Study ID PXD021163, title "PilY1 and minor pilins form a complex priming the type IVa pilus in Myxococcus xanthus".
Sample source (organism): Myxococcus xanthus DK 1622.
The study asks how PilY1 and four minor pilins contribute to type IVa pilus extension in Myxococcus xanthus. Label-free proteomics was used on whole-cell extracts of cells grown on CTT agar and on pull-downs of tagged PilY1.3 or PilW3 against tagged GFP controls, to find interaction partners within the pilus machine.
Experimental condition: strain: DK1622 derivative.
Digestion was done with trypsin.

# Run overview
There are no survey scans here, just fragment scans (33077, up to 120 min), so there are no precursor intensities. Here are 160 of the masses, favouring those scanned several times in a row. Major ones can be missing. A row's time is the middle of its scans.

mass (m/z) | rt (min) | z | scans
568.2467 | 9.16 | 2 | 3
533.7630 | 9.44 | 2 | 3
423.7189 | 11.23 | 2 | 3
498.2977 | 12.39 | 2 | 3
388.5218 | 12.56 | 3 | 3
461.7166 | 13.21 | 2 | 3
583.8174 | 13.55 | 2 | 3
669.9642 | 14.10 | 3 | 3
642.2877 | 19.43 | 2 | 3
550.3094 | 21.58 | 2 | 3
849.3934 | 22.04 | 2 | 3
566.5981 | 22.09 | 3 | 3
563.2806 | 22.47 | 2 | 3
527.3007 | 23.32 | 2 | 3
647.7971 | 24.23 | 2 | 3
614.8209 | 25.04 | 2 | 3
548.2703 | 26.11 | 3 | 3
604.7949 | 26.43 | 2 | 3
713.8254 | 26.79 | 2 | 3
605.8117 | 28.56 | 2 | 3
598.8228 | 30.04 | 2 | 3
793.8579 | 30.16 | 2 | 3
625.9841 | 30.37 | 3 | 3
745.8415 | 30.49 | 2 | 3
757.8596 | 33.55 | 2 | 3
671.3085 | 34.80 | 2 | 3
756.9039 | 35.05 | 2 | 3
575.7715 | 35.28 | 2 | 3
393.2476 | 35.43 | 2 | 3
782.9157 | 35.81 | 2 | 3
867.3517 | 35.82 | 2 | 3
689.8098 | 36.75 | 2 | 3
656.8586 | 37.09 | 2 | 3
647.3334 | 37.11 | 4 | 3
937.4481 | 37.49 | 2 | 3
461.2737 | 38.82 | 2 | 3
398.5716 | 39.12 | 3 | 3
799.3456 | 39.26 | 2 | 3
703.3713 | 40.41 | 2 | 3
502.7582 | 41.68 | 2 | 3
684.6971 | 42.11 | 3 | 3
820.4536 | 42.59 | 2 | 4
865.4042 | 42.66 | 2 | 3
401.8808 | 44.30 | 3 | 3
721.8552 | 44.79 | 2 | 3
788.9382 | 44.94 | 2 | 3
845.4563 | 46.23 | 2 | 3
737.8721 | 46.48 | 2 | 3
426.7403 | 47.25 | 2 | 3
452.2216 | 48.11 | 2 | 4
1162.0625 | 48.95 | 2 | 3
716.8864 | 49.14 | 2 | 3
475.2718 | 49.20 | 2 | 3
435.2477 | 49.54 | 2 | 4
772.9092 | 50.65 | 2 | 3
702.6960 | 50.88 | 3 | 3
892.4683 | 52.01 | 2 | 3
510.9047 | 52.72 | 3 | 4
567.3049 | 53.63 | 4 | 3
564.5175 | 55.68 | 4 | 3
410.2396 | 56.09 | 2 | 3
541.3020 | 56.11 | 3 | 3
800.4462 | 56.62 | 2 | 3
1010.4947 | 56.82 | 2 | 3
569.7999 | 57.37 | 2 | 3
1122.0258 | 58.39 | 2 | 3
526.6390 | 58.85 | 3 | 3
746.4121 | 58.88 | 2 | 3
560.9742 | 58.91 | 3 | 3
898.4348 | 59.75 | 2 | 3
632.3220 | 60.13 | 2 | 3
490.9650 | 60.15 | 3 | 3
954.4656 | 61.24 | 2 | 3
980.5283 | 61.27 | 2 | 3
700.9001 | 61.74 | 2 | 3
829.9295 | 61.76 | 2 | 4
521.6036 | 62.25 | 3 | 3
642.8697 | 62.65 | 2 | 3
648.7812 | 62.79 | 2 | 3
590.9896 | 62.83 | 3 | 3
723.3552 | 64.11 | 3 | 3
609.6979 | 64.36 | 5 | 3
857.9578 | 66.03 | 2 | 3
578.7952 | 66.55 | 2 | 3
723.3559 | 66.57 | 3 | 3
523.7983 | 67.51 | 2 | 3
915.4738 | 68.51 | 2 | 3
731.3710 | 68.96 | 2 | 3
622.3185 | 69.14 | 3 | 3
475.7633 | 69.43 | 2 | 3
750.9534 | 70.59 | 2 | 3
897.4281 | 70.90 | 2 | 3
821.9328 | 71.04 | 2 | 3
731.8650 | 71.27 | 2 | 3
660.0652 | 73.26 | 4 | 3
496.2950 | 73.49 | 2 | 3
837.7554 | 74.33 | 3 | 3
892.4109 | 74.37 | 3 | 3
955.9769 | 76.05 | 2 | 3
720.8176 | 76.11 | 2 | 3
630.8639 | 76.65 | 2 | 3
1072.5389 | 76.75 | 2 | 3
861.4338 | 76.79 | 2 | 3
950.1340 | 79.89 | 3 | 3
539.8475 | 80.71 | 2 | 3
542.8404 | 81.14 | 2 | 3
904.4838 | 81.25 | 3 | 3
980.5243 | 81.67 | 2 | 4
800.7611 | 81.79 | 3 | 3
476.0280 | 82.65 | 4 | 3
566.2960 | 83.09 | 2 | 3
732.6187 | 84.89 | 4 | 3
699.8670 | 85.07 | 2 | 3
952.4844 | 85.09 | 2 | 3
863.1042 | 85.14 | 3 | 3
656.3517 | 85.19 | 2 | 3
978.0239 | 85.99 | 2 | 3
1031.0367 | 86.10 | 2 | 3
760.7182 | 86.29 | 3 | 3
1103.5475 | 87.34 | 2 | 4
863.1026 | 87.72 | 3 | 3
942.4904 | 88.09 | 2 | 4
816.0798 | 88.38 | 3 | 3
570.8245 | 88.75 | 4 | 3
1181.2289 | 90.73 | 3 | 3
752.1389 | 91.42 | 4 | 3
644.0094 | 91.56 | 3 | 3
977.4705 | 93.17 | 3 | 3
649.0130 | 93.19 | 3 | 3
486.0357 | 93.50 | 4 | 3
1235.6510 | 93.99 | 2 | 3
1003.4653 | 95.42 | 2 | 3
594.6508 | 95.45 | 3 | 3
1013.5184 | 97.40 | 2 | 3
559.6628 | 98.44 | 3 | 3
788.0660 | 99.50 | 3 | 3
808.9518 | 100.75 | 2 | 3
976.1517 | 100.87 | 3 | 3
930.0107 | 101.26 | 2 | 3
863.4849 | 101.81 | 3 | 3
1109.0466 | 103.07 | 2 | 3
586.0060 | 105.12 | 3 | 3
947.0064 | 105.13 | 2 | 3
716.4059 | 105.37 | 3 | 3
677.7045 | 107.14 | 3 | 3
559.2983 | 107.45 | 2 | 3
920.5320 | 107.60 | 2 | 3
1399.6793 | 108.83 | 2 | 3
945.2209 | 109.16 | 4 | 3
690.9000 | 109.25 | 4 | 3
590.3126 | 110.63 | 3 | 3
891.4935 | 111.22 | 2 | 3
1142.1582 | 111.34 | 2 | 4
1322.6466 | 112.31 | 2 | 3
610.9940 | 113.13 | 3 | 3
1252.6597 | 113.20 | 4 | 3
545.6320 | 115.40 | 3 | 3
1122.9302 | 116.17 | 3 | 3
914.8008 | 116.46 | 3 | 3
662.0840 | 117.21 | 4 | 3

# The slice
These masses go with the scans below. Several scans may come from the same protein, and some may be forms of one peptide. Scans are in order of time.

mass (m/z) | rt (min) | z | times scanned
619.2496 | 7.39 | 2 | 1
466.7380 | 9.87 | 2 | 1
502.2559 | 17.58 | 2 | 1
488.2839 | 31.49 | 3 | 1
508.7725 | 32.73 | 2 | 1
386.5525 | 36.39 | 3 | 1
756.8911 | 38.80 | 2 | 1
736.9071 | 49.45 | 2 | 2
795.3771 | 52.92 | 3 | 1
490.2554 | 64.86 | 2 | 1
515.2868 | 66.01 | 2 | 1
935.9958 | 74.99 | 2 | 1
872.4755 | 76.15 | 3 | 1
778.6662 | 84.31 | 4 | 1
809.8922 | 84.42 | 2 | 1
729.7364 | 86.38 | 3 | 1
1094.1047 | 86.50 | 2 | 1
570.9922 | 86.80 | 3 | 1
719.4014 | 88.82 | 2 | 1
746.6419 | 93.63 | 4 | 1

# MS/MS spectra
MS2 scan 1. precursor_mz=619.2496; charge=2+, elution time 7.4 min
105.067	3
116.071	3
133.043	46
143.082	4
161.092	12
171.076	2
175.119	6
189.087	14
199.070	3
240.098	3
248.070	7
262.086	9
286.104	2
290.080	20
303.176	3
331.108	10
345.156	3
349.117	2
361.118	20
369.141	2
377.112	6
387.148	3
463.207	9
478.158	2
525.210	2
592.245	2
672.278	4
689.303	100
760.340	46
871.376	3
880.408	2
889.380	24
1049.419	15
Annotation:
- y1, 175.119
- y2, 303.176
- y3, 463.207
- y4, 592.245
- y5, 689.303
- y5++, 345.156
- y6, 760.340
- y7, 889.380
- y8, 1049.419
- y8++, 525.210
- b2, 189.087
- b3, 349.117
- b4, 478.158
- y5-NH3, 672.278
- y7-H2O, 871.376
- b2-H2O, 171.076
- b3-H2O, 331.108
- a2, 161.092
- int. SC(cam), 248.070
- int. C(cam)E-CO, 262.086
- int. C(cam)E, 290.080
- int. C(cam)EA, 361.118
- int. SC(cam)E, 377.112
- C(cam) immonium, 133.043
Peptide call: TSC(cam)EAPEC(cam)QR - 99%
From: Lipoprotein (MXAN_1302, Q1DCR4)

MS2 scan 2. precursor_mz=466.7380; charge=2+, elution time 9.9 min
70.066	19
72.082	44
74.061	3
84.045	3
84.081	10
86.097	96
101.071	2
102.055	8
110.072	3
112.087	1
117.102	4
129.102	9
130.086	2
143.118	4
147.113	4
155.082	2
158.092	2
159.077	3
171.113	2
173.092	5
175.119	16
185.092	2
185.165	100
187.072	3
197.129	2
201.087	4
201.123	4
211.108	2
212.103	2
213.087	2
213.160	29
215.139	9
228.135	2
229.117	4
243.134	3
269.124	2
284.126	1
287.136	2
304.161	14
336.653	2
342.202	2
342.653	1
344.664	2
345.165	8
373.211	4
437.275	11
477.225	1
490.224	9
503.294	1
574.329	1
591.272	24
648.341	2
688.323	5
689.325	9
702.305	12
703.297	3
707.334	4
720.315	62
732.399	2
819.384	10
Annotation:
- y1, 175.119
- y2, 304.161
- y4, 490.224
- y5, 591.272
- y6, 720.315
- y7, 819.384
- b2, 213.160
- b3, 342.202
- y1-NH3, 158.092
- y2-NH3, 287.136
- y6-H2O, 702.305
- a2, 185.165
- int. TG, 159.077
- int. GE, 187.072
- int. VE-CO, 201.123
- int. VE-H2O, 211.108
- int. VE, 229.117
- V immonium, 72.082
- T immonium, 74.061
- E-H2O immonium, 84.045
- L/I immonium, 86.097
- E immonium, 102.055
- R-NH3 immonium, 112.087
Peptide call: LVETGEER - 99%
From: Uncharacterized protein (MXAN_5816, Q1D070)

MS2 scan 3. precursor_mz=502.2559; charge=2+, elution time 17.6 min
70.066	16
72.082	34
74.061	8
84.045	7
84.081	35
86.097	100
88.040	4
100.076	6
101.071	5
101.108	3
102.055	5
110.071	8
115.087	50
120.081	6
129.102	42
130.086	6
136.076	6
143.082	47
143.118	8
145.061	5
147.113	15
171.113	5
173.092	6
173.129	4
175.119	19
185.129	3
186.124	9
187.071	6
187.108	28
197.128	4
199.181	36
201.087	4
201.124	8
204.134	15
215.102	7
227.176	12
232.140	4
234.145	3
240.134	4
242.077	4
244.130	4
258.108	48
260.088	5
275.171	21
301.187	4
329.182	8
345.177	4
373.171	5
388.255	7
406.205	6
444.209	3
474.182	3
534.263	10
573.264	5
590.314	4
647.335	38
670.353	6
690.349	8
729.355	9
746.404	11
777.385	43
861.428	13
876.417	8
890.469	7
Annotation:
- y1, 147.113
- y2, 204.134
- y3, 275.171
- y4, 388.255
- y6, 590.314
- y7, 647.335
- y8, 746.404
- y9, 861.428
- b2, 143.082
- b3, 258.108
- y1-H2O, 129.102
- y1-NH3, 130.086
- y2-H2O, 186.124
- y2-NH3, 187.108
- a2, 115.087
- int. GS, 145.061
- int. IA, 185.129
- int. AD, 187.071
- int. DV, 215.102
- int. GSD-H2O, 242.077
- int. VGS, 244.130
- int. GSD, 260.088
- int. GSDI, 373.171
- V immonium, 72.082
- K-NH3 immonium, 84.081
- L/I immonium, 86.097
- D immonium, 88.040
- K immonium, 101.108
Peptide call: AADVGSDIAGK - 99%
From: Putative K(+)-stimulated pyrophosphate-energized sodium pump (hppA, Q1DBQ0)

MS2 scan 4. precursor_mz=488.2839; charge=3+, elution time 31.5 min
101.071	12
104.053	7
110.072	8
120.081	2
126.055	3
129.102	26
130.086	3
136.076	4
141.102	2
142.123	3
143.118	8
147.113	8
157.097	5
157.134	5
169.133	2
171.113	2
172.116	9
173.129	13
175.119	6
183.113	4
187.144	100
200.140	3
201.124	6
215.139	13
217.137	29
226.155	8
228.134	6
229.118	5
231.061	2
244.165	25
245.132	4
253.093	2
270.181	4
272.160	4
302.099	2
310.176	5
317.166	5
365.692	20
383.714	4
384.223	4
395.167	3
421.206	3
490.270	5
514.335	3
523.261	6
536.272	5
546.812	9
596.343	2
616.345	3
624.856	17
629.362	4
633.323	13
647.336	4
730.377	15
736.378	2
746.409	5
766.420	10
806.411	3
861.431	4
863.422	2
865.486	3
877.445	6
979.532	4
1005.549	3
Annotation:
- y1, 147.113
- y2, 244.165
- y5, 514.335
- y6, 629.362
- y7, 766.420
- y7++, 383.714
- y8, 865.486
- y9, 979.532
- y9++, 490.270
- y10++, 546.812
- y11++, 596.343
- y12++, 624.856
- b2, 215.139
- b3, 272.160
- y1-H2O, 129.102
- y1-NH3, 130.086
- y2-H2O, 226.155
- y12-NH3++, 616.345
- a2, 187.144
- int. LG-CO, 143.118
- int. GV, 157.097
- int. LG, 171.113
- int. AK, 200.140
- int. LN, 228.134
- int. HD, 253.093
- int. LGV, 270.181
- int. GVLN, 384.223
- int. HDAA, 395.167
- H immonium, 110.072
Peptide call: TLGVLNVHDAAKPK - 99%
From: Lipoprotein (MXAN_1302, Q1DCR4)

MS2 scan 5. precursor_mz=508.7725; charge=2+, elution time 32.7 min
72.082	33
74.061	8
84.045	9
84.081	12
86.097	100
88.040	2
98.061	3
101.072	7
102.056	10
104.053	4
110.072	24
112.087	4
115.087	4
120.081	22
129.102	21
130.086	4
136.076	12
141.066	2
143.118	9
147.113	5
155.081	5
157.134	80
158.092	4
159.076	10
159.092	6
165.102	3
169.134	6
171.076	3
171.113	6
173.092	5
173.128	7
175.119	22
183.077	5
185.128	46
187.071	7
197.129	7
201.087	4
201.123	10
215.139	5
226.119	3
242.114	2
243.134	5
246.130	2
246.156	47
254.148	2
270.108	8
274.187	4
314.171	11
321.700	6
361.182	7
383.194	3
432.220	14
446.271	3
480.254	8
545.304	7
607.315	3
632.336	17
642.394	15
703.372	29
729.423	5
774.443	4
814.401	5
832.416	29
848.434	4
Annotation:
- y1, 175.119
- y2, 246.156
- y3, 361.182
- y4, 432.220
- y5, 545.304
- y6, 632.336
- y7, 703.372
- y8, 832.416
- b2, 185.128
- b3, 314.171
- y1-NH3, 158.092
- y8-H2O, 814.401
- a2, 157.134
- int. AS-H2O, 141.066
- int. AS, 159.076
- int. EA-CO, 173.092
- int. SL-CO, 173.128
- int. EA-H2O, 183.077
- int. AD, 187.071
- int. EA, 201.087
- int. SL, 201.123
- int. LE-CO, 215.139
- int. LE, 243.134
- E-H2O immonium, 84.045
- L/I immonium, 86.097
- D immonium, 88.040
- E immonium, 102.056
- R-NH3 immonium, 112.087
Peptide call: ALEASLADAR - 99%
From: G domain-containing protein (MXAN_6892, Q1CX66)

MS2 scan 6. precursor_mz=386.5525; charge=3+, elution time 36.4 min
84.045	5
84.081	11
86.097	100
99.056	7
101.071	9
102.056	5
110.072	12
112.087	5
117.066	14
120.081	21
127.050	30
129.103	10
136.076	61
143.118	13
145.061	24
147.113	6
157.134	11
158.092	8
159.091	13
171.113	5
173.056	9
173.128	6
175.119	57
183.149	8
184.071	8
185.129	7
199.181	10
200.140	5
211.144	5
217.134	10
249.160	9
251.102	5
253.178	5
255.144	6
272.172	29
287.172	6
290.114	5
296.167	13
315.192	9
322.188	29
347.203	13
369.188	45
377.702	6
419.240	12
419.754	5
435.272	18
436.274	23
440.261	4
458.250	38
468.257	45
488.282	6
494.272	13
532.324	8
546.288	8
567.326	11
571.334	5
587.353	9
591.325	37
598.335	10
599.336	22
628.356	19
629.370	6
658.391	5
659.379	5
Annotation:
- y1, 175.119
- y3, 347.203
- y4, 494.272
- y5, 591.325
- y5++, 296.167
- b3, 369.188
- b4, 468.257
- b5, 567.326
- y1-NH3, 158.092
- a4, 440.261
- R-NH3 immonium, 112.087
- F immonium, 120.081
Peptide call: RPDVVPFTAR - 99%
From: Lipoprotein (MXAN_1302, Q1DCR4)

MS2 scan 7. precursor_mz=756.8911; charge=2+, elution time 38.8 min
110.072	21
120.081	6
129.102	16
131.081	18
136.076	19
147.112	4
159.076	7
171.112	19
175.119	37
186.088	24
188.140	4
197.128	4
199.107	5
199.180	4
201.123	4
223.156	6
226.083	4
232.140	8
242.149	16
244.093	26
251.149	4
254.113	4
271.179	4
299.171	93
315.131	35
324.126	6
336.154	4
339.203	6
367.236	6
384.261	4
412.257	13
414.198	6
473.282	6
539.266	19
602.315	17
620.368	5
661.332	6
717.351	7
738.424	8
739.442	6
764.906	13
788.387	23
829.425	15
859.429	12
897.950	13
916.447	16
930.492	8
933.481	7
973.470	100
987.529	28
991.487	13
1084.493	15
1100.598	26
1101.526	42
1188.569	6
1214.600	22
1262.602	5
Annotation:
- y1, 175.119
- y2, 232.140
- y4, 473.282
- y6, 717.351
- y7, 788.387
- y8, 859.429
- y9, 916.447
- y10, 973.470
- y11, 1101.526
- y12, 1214.600
- b2, 171.112
- b3, 299.171
- b4, 412.257
- y11-NH3, 1084.493
- a3, 271.179
- a4, 384.261
- int. GQ, 186.088
- int. QL, 242.149
Peptide call: LGQLQGGAADELQGR - 99%
From: Uncharacterized protein (MXAN_3785, Q1D5V6)
Probable second peptide in the scan: NEAVLGPQATGTISR (2+), giving b2 244.093, b3 315.131, b4 414.198, y9 930.492, y11 1100.598

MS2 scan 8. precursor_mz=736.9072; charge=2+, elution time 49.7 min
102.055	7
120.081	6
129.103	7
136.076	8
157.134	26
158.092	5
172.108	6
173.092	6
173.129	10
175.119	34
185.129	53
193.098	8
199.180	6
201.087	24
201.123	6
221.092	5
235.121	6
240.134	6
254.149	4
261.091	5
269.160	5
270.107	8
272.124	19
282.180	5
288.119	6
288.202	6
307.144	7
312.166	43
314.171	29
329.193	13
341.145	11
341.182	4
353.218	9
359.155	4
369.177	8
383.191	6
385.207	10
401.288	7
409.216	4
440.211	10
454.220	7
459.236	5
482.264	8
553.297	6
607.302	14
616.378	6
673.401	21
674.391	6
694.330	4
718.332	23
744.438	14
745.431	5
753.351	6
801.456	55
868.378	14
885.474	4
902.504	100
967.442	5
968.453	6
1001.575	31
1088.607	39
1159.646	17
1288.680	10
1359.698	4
Annotation:
- y1, 175.119
- y2, 288.202
- y3, 401.288
- y5, 616.378
- y6, 673.401
- y7, 744.438
- y8, 801.456
- y9, 902.504
- y10, 1001.575
- y11, 1088.607
- y12, 1159.646
- y13, 1288.680
- b2, 185.129
- b3, 314.171
- b4, 385.207
- y1-NH3, 158.092
- y9-NH3, 885.474
- b6-H2O, 553.297
- a2, 157.134
- int. AE-CO, 173.092
- int. VT-CO, 173.129
- int. AE, 201.087
- int. VT, 201.123
- int. EAS-H2O, 270.107
- int. AEA, 272.124
- int. EAS, 288.119
- int. AEAS, 359.155
- E immonium, 102.055
Peptide call: IAEASVTGAGTNLIR - 99%
From: Putative K(+)-stimulated pyrophosphate-energized sodium pump (hppA, Q1DBQ0)

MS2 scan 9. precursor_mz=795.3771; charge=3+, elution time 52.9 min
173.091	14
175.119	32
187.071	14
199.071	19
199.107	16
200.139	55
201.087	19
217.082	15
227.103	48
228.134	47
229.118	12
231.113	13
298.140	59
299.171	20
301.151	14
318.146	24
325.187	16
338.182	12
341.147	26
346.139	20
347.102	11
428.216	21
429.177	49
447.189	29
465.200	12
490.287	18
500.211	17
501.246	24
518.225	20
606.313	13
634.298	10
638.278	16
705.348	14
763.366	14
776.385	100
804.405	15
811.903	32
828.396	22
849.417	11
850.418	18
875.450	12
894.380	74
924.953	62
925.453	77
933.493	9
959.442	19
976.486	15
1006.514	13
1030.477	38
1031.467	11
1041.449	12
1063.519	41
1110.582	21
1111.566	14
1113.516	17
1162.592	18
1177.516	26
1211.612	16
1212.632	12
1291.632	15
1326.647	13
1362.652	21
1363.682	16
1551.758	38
Annotation:
- y4, 490.287
- y10, 1110.582
- y11, 1211.612
- y11++, 606.313
- y12, 1326.647
- y15, 1551.758
- y15++, 776.385
- y16++, 811.903
- y18++, 924.953
- b2, 217.082
- b4, 465.200
- b2-H2O, 199.071
- b3-H2O, 346.139
- b4-H2O, 447.189
- b5-H2O, 518.225
- int. APE, 298.140
- int. PGAD, 341.147
- y18++ M+1, 925.453
Peptide call: ESFTAPEAPGADTPTHAVDETLK - 90%
From: G domain-containing protein (MXAN_6892, Q1CX66)

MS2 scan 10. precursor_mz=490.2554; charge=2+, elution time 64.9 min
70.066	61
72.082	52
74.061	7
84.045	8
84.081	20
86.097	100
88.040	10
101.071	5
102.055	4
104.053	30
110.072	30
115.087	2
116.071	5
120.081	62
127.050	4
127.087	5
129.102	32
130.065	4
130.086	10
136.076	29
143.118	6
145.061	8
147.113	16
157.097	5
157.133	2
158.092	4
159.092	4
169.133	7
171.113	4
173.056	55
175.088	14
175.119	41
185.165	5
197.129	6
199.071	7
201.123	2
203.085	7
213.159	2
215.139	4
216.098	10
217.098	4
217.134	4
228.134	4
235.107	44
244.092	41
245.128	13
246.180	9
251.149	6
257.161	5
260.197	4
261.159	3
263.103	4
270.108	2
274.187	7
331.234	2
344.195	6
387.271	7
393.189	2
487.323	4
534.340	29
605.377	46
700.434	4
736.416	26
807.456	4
Annotation:
- y1, 175.119
- y2, 274.187
- y3, 387.271
- y4, 534.340
- y5, 605.377
- y6, 736.416
- y7, 807.456
- b2, 173.056
- b3, 244.092
- y1-NH3, 158.092
- y2-NH3, 257.161
- a1, 88.040
- a2, 145.061
- a3, 216.098
- int. AM-CO, 175.088
- int. LV-CO, 185.165
- int. AM, 203.085
- int. LV, 213.159
- int. FL, 261.159
- V immonium, 72.082
- L/I immonium, 86.097
- M immonium, 104.053
- F immonium, 120.081
Peptide call: DGAMAFLVR - 99%
From: Putative K(+)-stimulated pyrophosphate-energized sodium pump (hppA, Q1DBQ0)

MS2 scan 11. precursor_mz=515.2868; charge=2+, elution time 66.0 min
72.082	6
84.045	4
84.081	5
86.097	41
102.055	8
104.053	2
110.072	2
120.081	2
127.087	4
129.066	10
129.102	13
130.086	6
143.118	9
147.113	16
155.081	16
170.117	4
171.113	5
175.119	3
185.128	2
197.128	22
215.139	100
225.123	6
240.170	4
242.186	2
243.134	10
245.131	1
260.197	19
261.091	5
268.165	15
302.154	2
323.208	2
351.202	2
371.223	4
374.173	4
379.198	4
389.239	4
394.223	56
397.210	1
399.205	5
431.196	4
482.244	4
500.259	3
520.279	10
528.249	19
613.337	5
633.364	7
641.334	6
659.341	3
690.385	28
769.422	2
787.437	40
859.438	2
Annotation:
- y1, 147.113
- y2, 260.197
- y3, 389.239
- y4, 520.279
- y5, 633.364
- y6, 690.385
- y7, 787.437
- y7++, 394.223
- b2, 243.134
- b4, 397.210
- b6, 641.334
- y1-H2O, 129.102
- y1-NH3, 130.086
- y2-H2O, 242.186
- y7-H2O, 769.422
- b2-H2O, 225.123
- b4-H2O, 379.198
- a1, 102.055
- a2, 215.139
- a6, 613.337
- int. PG-CO, 127.087
- int. GL-CO, 143.118
- int. PG, 155.081
- int. GL, 171.113
- int. LM, 245.131
- int. ME, 261.091
- int. IPG, 268.165
- int. GLM, 302.154
- int. LME, 374.173
- int. PGLM, 399.205
- int. GLME, 431.196
- int. PGLME, 528.249
- E-H2O immonium, 84.045
- K-NH3 immonium, 84.081
- L/I immonium, 86.097
- M immonium, 104.053
Peptide call: EIPGLMELK - 99%
From: Putative K(+)-stimulated pyrophosphate-energized sodium pump (hppA, Q1DBQ0)

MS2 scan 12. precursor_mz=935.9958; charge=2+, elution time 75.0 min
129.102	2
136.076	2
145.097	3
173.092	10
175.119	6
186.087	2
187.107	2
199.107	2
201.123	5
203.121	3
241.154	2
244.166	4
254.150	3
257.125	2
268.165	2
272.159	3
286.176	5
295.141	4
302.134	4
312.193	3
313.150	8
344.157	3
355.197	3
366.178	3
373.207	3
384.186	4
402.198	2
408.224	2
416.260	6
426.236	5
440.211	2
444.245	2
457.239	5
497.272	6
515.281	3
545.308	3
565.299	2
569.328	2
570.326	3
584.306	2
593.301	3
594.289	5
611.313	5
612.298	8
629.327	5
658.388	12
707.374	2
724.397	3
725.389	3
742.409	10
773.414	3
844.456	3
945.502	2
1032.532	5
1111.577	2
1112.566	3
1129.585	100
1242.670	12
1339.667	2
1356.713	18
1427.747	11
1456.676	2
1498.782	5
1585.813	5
Annotation:
- y1, 175.119
- y3, 416.260
- y4, 545.308
- y5, 658.388
- y6, 773.414
- y7, 844.456
- y8, 945.502
- y9, 1032.532
- y10, 1129.585
- y10++, 565.299
- y11, 1242.670
- y12, 1356.713
- y13, 1427.747
- y14, 1498.782
- y15, 1585.813
- b2, 173.092
- b3, 286.176
- b4, 373.207
- b5, 444.245
- b6, 515.281
- b7, 629.327
- b8, 742.409
- y10-H2O, 1111.577
- y10-NH3, 1112.566
- b3-H2O, 268.165
- b4-H2O, 355.197
- b5-H2O, 426.236
- b6-H2O, 497.272
- b7-H2O, 611.313
- b7-NH3, 612.298
- b8-H2O, 724.397
- b8-NH3, 725.389
- a2, 145.097
- int. AN, 186.087
- int. LS, 201.123
- int. ALS-H2O, 254.150
- int. AAN, 257.125
- int. ALS, 272.159
- int. SAAN, 344.157
Peptide call: TALSAANLPSTADLEQLR - 99%
From: Uncharacterized protein (MXAN_5816, Q1D070)

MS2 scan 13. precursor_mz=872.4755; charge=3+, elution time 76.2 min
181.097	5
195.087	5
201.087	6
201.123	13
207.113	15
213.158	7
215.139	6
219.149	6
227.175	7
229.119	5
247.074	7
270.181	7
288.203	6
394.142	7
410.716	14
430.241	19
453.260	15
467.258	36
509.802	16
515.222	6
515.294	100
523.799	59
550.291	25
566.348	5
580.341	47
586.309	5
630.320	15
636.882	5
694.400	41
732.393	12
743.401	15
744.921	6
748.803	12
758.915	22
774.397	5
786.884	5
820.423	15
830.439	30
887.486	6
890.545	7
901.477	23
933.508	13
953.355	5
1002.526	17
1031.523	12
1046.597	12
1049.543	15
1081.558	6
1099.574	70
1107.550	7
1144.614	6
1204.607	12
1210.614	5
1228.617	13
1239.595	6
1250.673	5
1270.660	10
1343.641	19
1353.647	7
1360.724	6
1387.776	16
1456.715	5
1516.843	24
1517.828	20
Annotation:
- y5, 515.294
- y6, 630.320
- y7, 743.401
- y8, 830.439
- y9, 901.477
- y10, 1002.526
- y11, 1099.574
- y11++, 550.291
- y12, 1228.617
- y13, 1343.641
- y14, 1456.715
- b5, 586.309
- b7, 820.423
- b7++, 410.716
- b8, 933.508
- b8++, 467.258
- b9, 1046.597
- b9++, 523.799
- b10++, 580.341
- b11++, 636.882
- b12, 1387.776
- b12++, 694.400
- b13, 1516.843
- b13++, 758.915
- y11-H2O, 1081.558
- y12-H2O, 1210.614
- int. SL, 201.123
- int. LL, 227.175
- int. LD, 229.119
Peptide call: AMLNRPHLLLLDEPTASLDPATAR - 90%
From: Heme ABC transporter, ATP-binding protein (MXAN_0721, Q1DED4)

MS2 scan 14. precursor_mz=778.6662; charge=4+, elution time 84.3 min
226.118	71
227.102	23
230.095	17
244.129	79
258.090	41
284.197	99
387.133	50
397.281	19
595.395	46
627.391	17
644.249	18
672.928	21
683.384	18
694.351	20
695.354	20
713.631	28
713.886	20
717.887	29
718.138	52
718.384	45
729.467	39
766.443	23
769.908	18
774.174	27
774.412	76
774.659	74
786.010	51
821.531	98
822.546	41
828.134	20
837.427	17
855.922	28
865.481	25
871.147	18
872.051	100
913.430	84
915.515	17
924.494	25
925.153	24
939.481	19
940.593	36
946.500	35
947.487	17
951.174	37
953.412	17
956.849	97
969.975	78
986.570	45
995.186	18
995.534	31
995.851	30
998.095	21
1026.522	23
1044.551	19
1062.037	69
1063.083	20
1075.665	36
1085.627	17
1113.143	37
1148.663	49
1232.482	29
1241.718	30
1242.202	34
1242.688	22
Annotation:
- y5, 595.395
- y11, 1075.665
- y13++, 672.928
- y14++, 729.467
- y15++, 786.010
- y16++, 821.531
- y17++, 872.051
- y18++, 940.593
- y18+++, 627.391
- y19++, 998.095
- y21++, 1113.143
- y22++, 1148.663
- y23++, 1241.718
- y23+++, 828.134
- y24+++, 871.147
- y25+++, 924.494
- y26+++, 956.849
- y26++++, 717.887
- y27+++, 995.186
- b2, 244.129
- b10, 1232.482
- b2-H2O, 226.118
- b2-NH3, 227.102
- precursor-H2O++++, 774.174
- precursor-NH3++++, 774.412
- int. PC(cam)-CO, 230.095
- int. PC(cam), 258.090
- int. PC(cam)E, 387.133
- int. PC(cam)EWA, 644.249
- y26++++ M+1, 718.138
- y26++++ M+2, 718.384
- precursor-NH3++++ M+1, 774.659
Peptide call: KDPC(cam)EWATEDHTALLLRPAGALAPLPLR - 99%
From: Lipoprotein (MXAN_1302, Q1DCR4)
Probable second peptide in the scan: VIAIIDEDDEHVATLADQVIR (3+), giving b3 284.197, b4 397.281, y9 986.570, y10 1085.627

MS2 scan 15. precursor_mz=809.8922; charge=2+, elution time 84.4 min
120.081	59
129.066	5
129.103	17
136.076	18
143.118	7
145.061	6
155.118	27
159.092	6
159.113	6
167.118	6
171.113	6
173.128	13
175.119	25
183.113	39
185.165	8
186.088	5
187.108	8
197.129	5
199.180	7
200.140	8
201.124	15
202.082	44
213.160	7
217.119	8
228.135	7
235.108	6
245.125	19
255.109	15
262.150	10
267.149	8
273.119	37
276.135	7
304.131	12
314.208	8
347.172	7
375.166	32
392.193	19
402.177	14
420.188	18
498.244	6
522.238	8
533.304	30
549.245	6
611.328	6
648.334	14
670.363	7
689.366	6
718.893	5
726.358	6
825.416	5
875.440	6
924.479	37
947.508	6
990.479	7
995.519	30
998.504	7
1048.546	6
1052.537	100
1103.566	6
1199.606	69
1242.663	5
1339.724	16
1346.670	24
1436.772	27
Annotation:
- y1, 175.119
- y5, 533.304
- y6, 648.334
- y8, 924.479
- y9, 995.519
- y10, 1052.537
- y11, 1199.606
- y12, 1346.670
- b2, 145.061
- b3, 202.082
- b4, 273.119
- b5, 420.188
- b4-H2O, 255.109
- b5-H2O, 402.177
- b6-H2O, 549.245
- a4, 245.125
- a5, 392.193
- int. GA, 129.066
- int. GL-CO, 143.118
- int. GL, 171.113
- int. GGA, 186.088
- int. GAF, 276.135
- F immonium, 120.081
- Y immonium, 136.076
Peptide call: SGGAFFGALYDSTGLR - 90%
From: Lipoprotein (MXAN_1302, Q1DCR4)

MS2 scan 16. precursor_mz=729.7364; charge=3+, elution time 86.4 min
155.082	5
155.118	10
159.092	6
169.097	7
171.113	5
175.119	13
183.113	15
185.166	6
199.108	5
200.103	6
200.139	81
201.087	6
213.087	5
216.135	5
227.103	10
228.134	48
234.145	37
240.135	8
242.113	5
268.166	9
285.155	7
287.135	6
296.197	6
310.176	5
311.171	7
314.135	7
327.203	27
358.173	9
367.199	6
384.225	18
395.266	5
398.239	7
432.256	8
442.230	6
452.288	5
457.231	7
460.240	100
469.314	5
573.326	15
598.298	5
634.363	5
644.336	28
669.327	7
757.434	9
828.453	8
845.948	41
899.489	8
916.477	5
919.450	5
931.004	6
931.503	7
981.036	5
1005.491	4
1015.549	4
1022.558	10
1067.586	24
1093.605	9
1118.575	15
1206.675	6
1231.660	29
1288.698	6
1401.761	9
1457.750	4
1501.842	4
Annotation:
- y2, 234.145
- y4, 460.240
- y5, 573.326
- y9, 1022.558
- y10, 1093.605
- y11, 1206.675
- y16++, 845.948
- y18++, 931.004
- b2, 228.134
- b3, 327.203
- b4, 384.225
- y2-H2O, 216.135
- y4-H2O, 442.230
- b3-NH3, 310.176
- b4-NH3, 367.199
- b7-NH3, 634.363
- a2, 200.139
- int. PG, 155.082
- int. GL, 171.113
- int. PE-CO, 199.108
- int. QA, 200.103
- int. PE, 227.103
- int. PGS, 242.113
- int. GLP, 268.166
- int. PES, 314.135
- int. AIIP, 395.266
- int. PGSGWL, 598.298
- W immonium, 159.092
- y18++ M+1, 931.503
Peptide call: NLVGLPGSGWLAHQAIIPESK - 99%
From: Lipoprotein (MXAN_1302, Q1DCR4)

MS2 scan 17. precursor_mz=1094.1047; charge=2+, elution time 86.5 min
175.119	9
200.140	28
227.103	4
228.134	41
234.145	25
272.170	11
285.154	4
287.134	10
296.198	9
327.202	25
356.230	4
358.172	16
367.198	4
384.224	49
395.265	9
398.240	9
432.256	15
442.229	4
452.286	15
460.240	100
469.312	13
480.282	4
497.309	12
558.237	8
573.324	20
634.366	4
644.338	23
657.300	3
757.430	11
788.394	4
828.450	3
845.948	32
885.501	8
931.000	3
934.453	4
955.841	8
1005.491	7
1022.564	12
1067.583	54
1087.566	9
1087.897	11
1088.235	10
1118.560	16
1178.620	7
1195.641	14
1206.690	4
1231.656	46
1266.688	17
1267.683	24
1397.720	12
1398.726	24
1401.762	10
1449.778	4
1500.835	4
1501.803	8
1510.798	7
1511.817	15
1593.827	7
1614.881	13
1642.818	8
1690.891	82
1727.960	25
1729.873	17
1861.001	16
Same neutral mass as scan 16, in a different charge state and at about the same time. Recurring here: scan 16's b4, y2, y4, y5, y9, y11, y16++ and y18++.
Annotation:
- y2, 234.145
- y4, 460.240
- y5, 573.324
- y8, 885.501
- y9, 1022.564
- y11, 1206.690
- y13, 1449.778
- y15, 1593.827
- y16, 1690.891
- y16++, 845.948
- y18, 1861.001
- y18++, 931.000
- b2, 228.134
- b3, 327.202
- b4, 384.224
- b5, 497.309
- b15, 1501.803
- b16, 1614.881
- b17, 1727.960
- y4-H2O, 442.229
- b4-NH3, 367.198
- b5-NH3, 480.282
- a2, 200.140
- a4, 356.230
- a5, 469.312
- int. PE, 227.103
- int. AIIP, 395.265
Peptide call: NLVGLPGSGWLAHQAIIPESK - 99%
From: Lipoprotein (MXAN_1302, Q1DCR4)

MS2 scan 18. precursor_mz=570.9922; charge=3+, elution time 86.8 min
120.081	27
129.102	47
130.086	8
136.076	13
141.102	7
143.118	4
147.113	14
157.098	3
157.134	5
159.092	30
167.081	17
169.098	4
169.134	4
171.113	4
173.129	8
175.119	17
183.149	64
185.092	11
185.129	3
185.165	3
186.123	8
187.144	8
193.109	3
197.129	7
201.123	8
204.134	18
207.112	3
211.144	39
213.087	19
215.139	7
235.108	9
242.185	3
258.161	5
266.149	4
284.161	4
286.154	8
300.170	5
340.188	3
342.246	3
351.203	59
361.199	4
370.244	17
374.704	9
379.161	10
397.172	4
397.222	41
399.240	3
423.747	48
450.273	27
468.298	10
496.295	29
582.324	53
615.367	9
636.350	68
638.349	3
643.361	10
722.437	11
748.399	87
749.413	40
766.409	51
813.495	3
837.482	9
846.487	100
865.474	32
Annotation:
- y1, 147.113
- y2, 204.134
- y3, 351.203
- y4, 450.273
- y5, 636.350
- y7, 846.487
- y7++, 423.747
- b2, 242.185
- b4, 370.244
- b6, 582.324
- b8, 766.409
- b9, 865.474
- y1-H2O, 129.102
- y1-NH3, 130.086
- y2-H2O, 186.123
- b3-H2O++, 141.102
- b8-H2O, 748.399
- b8-H2O++, 374.704
- a9, 837.482
- int. LG-CO, 143.118
- int. PS-CO, 157.098
- int. PS-H2O, 167.081
- int. AP, 169.098
- int. VP-CO, 169.134
- int. LG, 171.113
- int. PL-CO, 183.149
- int. PS, 185.092
- int. VP, 197.129
- int. PL, 211.144
- int. PD, 213.087
- int. WV-CO, 258.161
- int. PSV-H2O, 266.149
- int. PSV, 284.161
- int. WV, 286.154
- int. LW, 300.170
- int. PDPS, 397.172
- int. PLW, 397.222
- int. LWV, 399.240
- int. VPLW, 496.295
- int. PLWVF, 643.361
- F immonium, 120.081
- W immonium, 159.092
Peptide call: KLGAPDPSVPLWVFGK - 99%
From: Lipoprotein (MXAN_1302, Q1DCR4)

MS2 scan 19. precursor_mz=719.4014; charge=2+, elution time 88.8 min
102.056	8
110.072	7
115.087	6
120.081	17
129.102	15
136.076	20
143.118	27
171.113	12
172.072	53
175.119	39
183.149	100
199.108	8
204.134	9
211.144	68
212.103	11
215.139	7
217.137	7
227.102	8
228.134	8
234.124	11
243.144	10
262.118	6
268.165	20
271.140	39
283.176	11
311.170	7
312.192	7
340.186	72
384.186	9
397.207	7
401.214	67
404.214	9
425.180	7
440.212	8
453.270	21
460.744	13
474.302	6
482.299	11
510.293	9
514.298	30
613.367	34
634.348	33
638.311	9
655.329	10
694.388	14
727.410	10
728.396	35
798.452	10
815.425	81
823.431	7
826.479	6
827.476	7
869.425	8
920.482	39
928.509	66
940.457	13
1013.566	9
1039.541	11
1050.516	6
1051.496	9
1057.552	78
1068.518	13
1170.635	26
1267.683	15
Annotation:
- y1, 175.119
- y3, 401.214
- y4, 514.298
- y5, 613.367
- y6, 728.396
- y7, 815.425
- y8, 928.509
- y9, 1057.552
- y10, 1170.635
- y11, 1267.683
- y11++, 634.348
- b2, 171.113
- b3, 268.165
- b5, 510.293
- y3-NH3, 384.186
- y9-H2O, 1039.541
- a2, 143.118
- a5, 482.299
- int. LP-CO, 183.149
- int. PE-CO, 199.108
- int. LP, 211.144
- int. PE, 227.102
- int. PLE, 340.186
- int. LPLE, 453.270
- int. PLELSD, 655.329
- E immonium, 102.056
Peptide call: GLPLELSDVLPER - 70%; else GLPLELSDVIPER - 30%
From: Lipoprotein (MXAN_1302, Q1DCR4)
Probable second peptide in the scan: MLLNVNIPGGVEPEGYVVTR (3+), giving y4 474.302, y6 694.388, b7 798.452, y7 823.431, y8 920.482

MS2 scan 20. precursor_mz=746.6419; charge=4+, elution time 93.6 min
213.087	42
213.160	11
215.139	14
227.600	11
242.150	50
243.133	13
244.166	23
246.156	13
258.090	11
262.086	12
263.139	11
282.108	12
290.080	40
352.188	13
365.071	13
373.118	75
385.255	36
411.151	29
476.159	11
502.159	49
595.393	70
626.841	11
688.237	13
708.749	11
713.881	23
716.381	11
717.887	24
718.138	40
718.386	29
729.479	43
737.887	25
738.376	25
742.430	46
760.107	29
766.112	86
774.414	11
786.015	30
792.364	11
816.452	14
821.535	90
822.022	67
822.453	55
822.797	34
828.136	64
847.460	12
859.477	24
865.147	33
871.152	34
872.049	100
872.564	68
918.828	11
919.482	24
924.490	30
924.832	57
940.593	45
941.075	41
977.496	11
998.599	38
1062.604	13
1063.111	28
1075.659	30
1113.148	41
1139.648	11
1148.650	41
Relative to scan 14, this peptide measures about 128.10 Da lighter. Recurring here: that scan's y17++, y18++, y21++, y22++, y23+++, y24+++, y25+++ and y26++++.
Annotation:
- y3, 385.255
- y5, 595.393
- y11, 1075.659
- y14++, 729.479
- y15++, 786.015
- y16++, 821.535
- y17++, 872.049
- y18++, 940.593
- y20++, 1062.604
- y20+++, 708.749
- y21++, 1113.148
- y21+++, 742.430
- y22++, 1148.650
- y22+++, 766.112
- y23+++, 828.136
- y24+++, 871.152
- y25+++, 924.490
- y26++++, 717.887
- b2, 213.087
- b3, 373.118
- b4, 502.159
- b5, 688.237
- y22-H2O++, 1139.648
- int. GAL, 242.150
- int. PC(cam), 258.090
- int. C(cam)E-CO, 262.086
- int. C(cam)E, 290.080
- int. C(cam)EW, 476.159
- y26++++ M+1, 718.138
- y26++++ M+2, 718.386
- y25+++ M+1, 924.832
- y20++ M+1, 1063.111
Peptide call: DPC(cam)EWATEDHTALLLRPAGALAPLPLR - 99%
From: Lipoprotein (MXAN_1302, Q1DCR4)

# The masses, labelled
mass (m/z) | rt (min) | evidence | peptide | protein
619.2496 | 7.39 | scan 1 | TSC(cam)EAPEC(cam)QR | Lipoprotein (Q1DCR4)
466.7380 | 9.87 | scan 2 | LVETGEER | Uncharacterized protein (Q1D070)
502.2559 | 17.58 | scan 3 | AADVGSDIAGK | hppA
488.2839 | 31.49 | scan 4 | TLGVLNVHDAAKPK | Lipoprotein (Q1DCR4)
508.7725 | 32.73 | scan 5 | ALEASLADAR | G domain-containing protein (Q1CX66)
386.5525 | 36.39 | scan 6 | RPDVVPFTAR | Lipoprotein (Q1DCR4)
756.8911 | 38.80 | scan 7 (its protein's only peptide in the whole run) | LGQLQGGAADELQGR | Uncharacterized protein (Q1D5V6) (rests on one peptide)
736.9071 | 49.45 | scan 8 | IAEASVTGAGTNLIR | hppA
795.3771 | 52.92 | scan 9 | ESFTAPEAPGADTPTHAVDETLK | G domain-containing protein (Q1CX66)
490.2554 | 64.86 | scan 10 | DGAMAFLVR | hppA
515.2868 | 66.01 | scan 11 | EIPGLMELK | hppA
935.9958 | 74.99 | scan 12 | TALSAANLPSTADLEQLR | Uncharacterized protein (Q1D070)
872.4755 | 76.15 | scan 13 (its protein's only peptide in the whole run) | AMLNRPHLLLLDEPTASLDPATAR | Heme ABC transporter, ATP-binding protein (Q1DED4) (rests on one peptide)
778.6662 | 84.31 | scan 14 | KDPC(cam)EWATEDHTALLLRPAGALAPLPLR | Lipoprotein (Q1DCR4)
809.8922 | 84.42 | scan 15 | SGGAFFGALYDSTGLR | Lipoprotein (Q1DCR4)
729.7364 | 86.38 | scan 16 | NLVGLPGSGWLAHQAIIPESK | Lipoprotein (Q1DCR4)
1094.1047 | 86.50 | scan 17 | NLVGLPGSGWLAHQAIIPESK | Lipoprotein (Q1DCR4)
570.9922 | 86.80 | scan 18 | KLGAPDPSVPLWVFGK | Lipoprotein (Q1DCR4)
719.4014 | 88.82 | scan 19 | GLPLELSDVLPER (I or L uncertain) | Lipoprotein (Q1DCR4)
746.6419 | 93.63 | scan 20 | DPC(cam)EWATEDHTALLLRPAGALAPLPLR | Lipoprotein (Q1DCR4)

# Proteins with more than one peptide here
- Scans 1, 4, 6, 14, 15, 16, 17, 18, 19 and 20: 9 peptides of Lipoprotein (MXAN_1302, Q1DCR4). These scans cover residues 46-76, 101-116, 192-214, 243-286 and 292-305 of its 333 residues.
- Scans 2 and 12: 2 peptides of Uncharacterized protein (MXAN_5816, Q1D070). These scans cover residues 66-73 and 111-128 of its 156 residues.
- Scans 3, 8, 10 and 11: 4 peptides of Putative K(+)-stimulated pyrophosphate-energized sodium pump (hppA, Q1DBQ0). These scans cover residues 52-60, 189-199, 365-379 and 552-560 of its 692 residues.
- Scans 5 and 9: 2 peptides of G domain-containing protein (MXAN_6892, Q1CX66). These scans cover residues 287-296 and 379-401 of its 587 residues.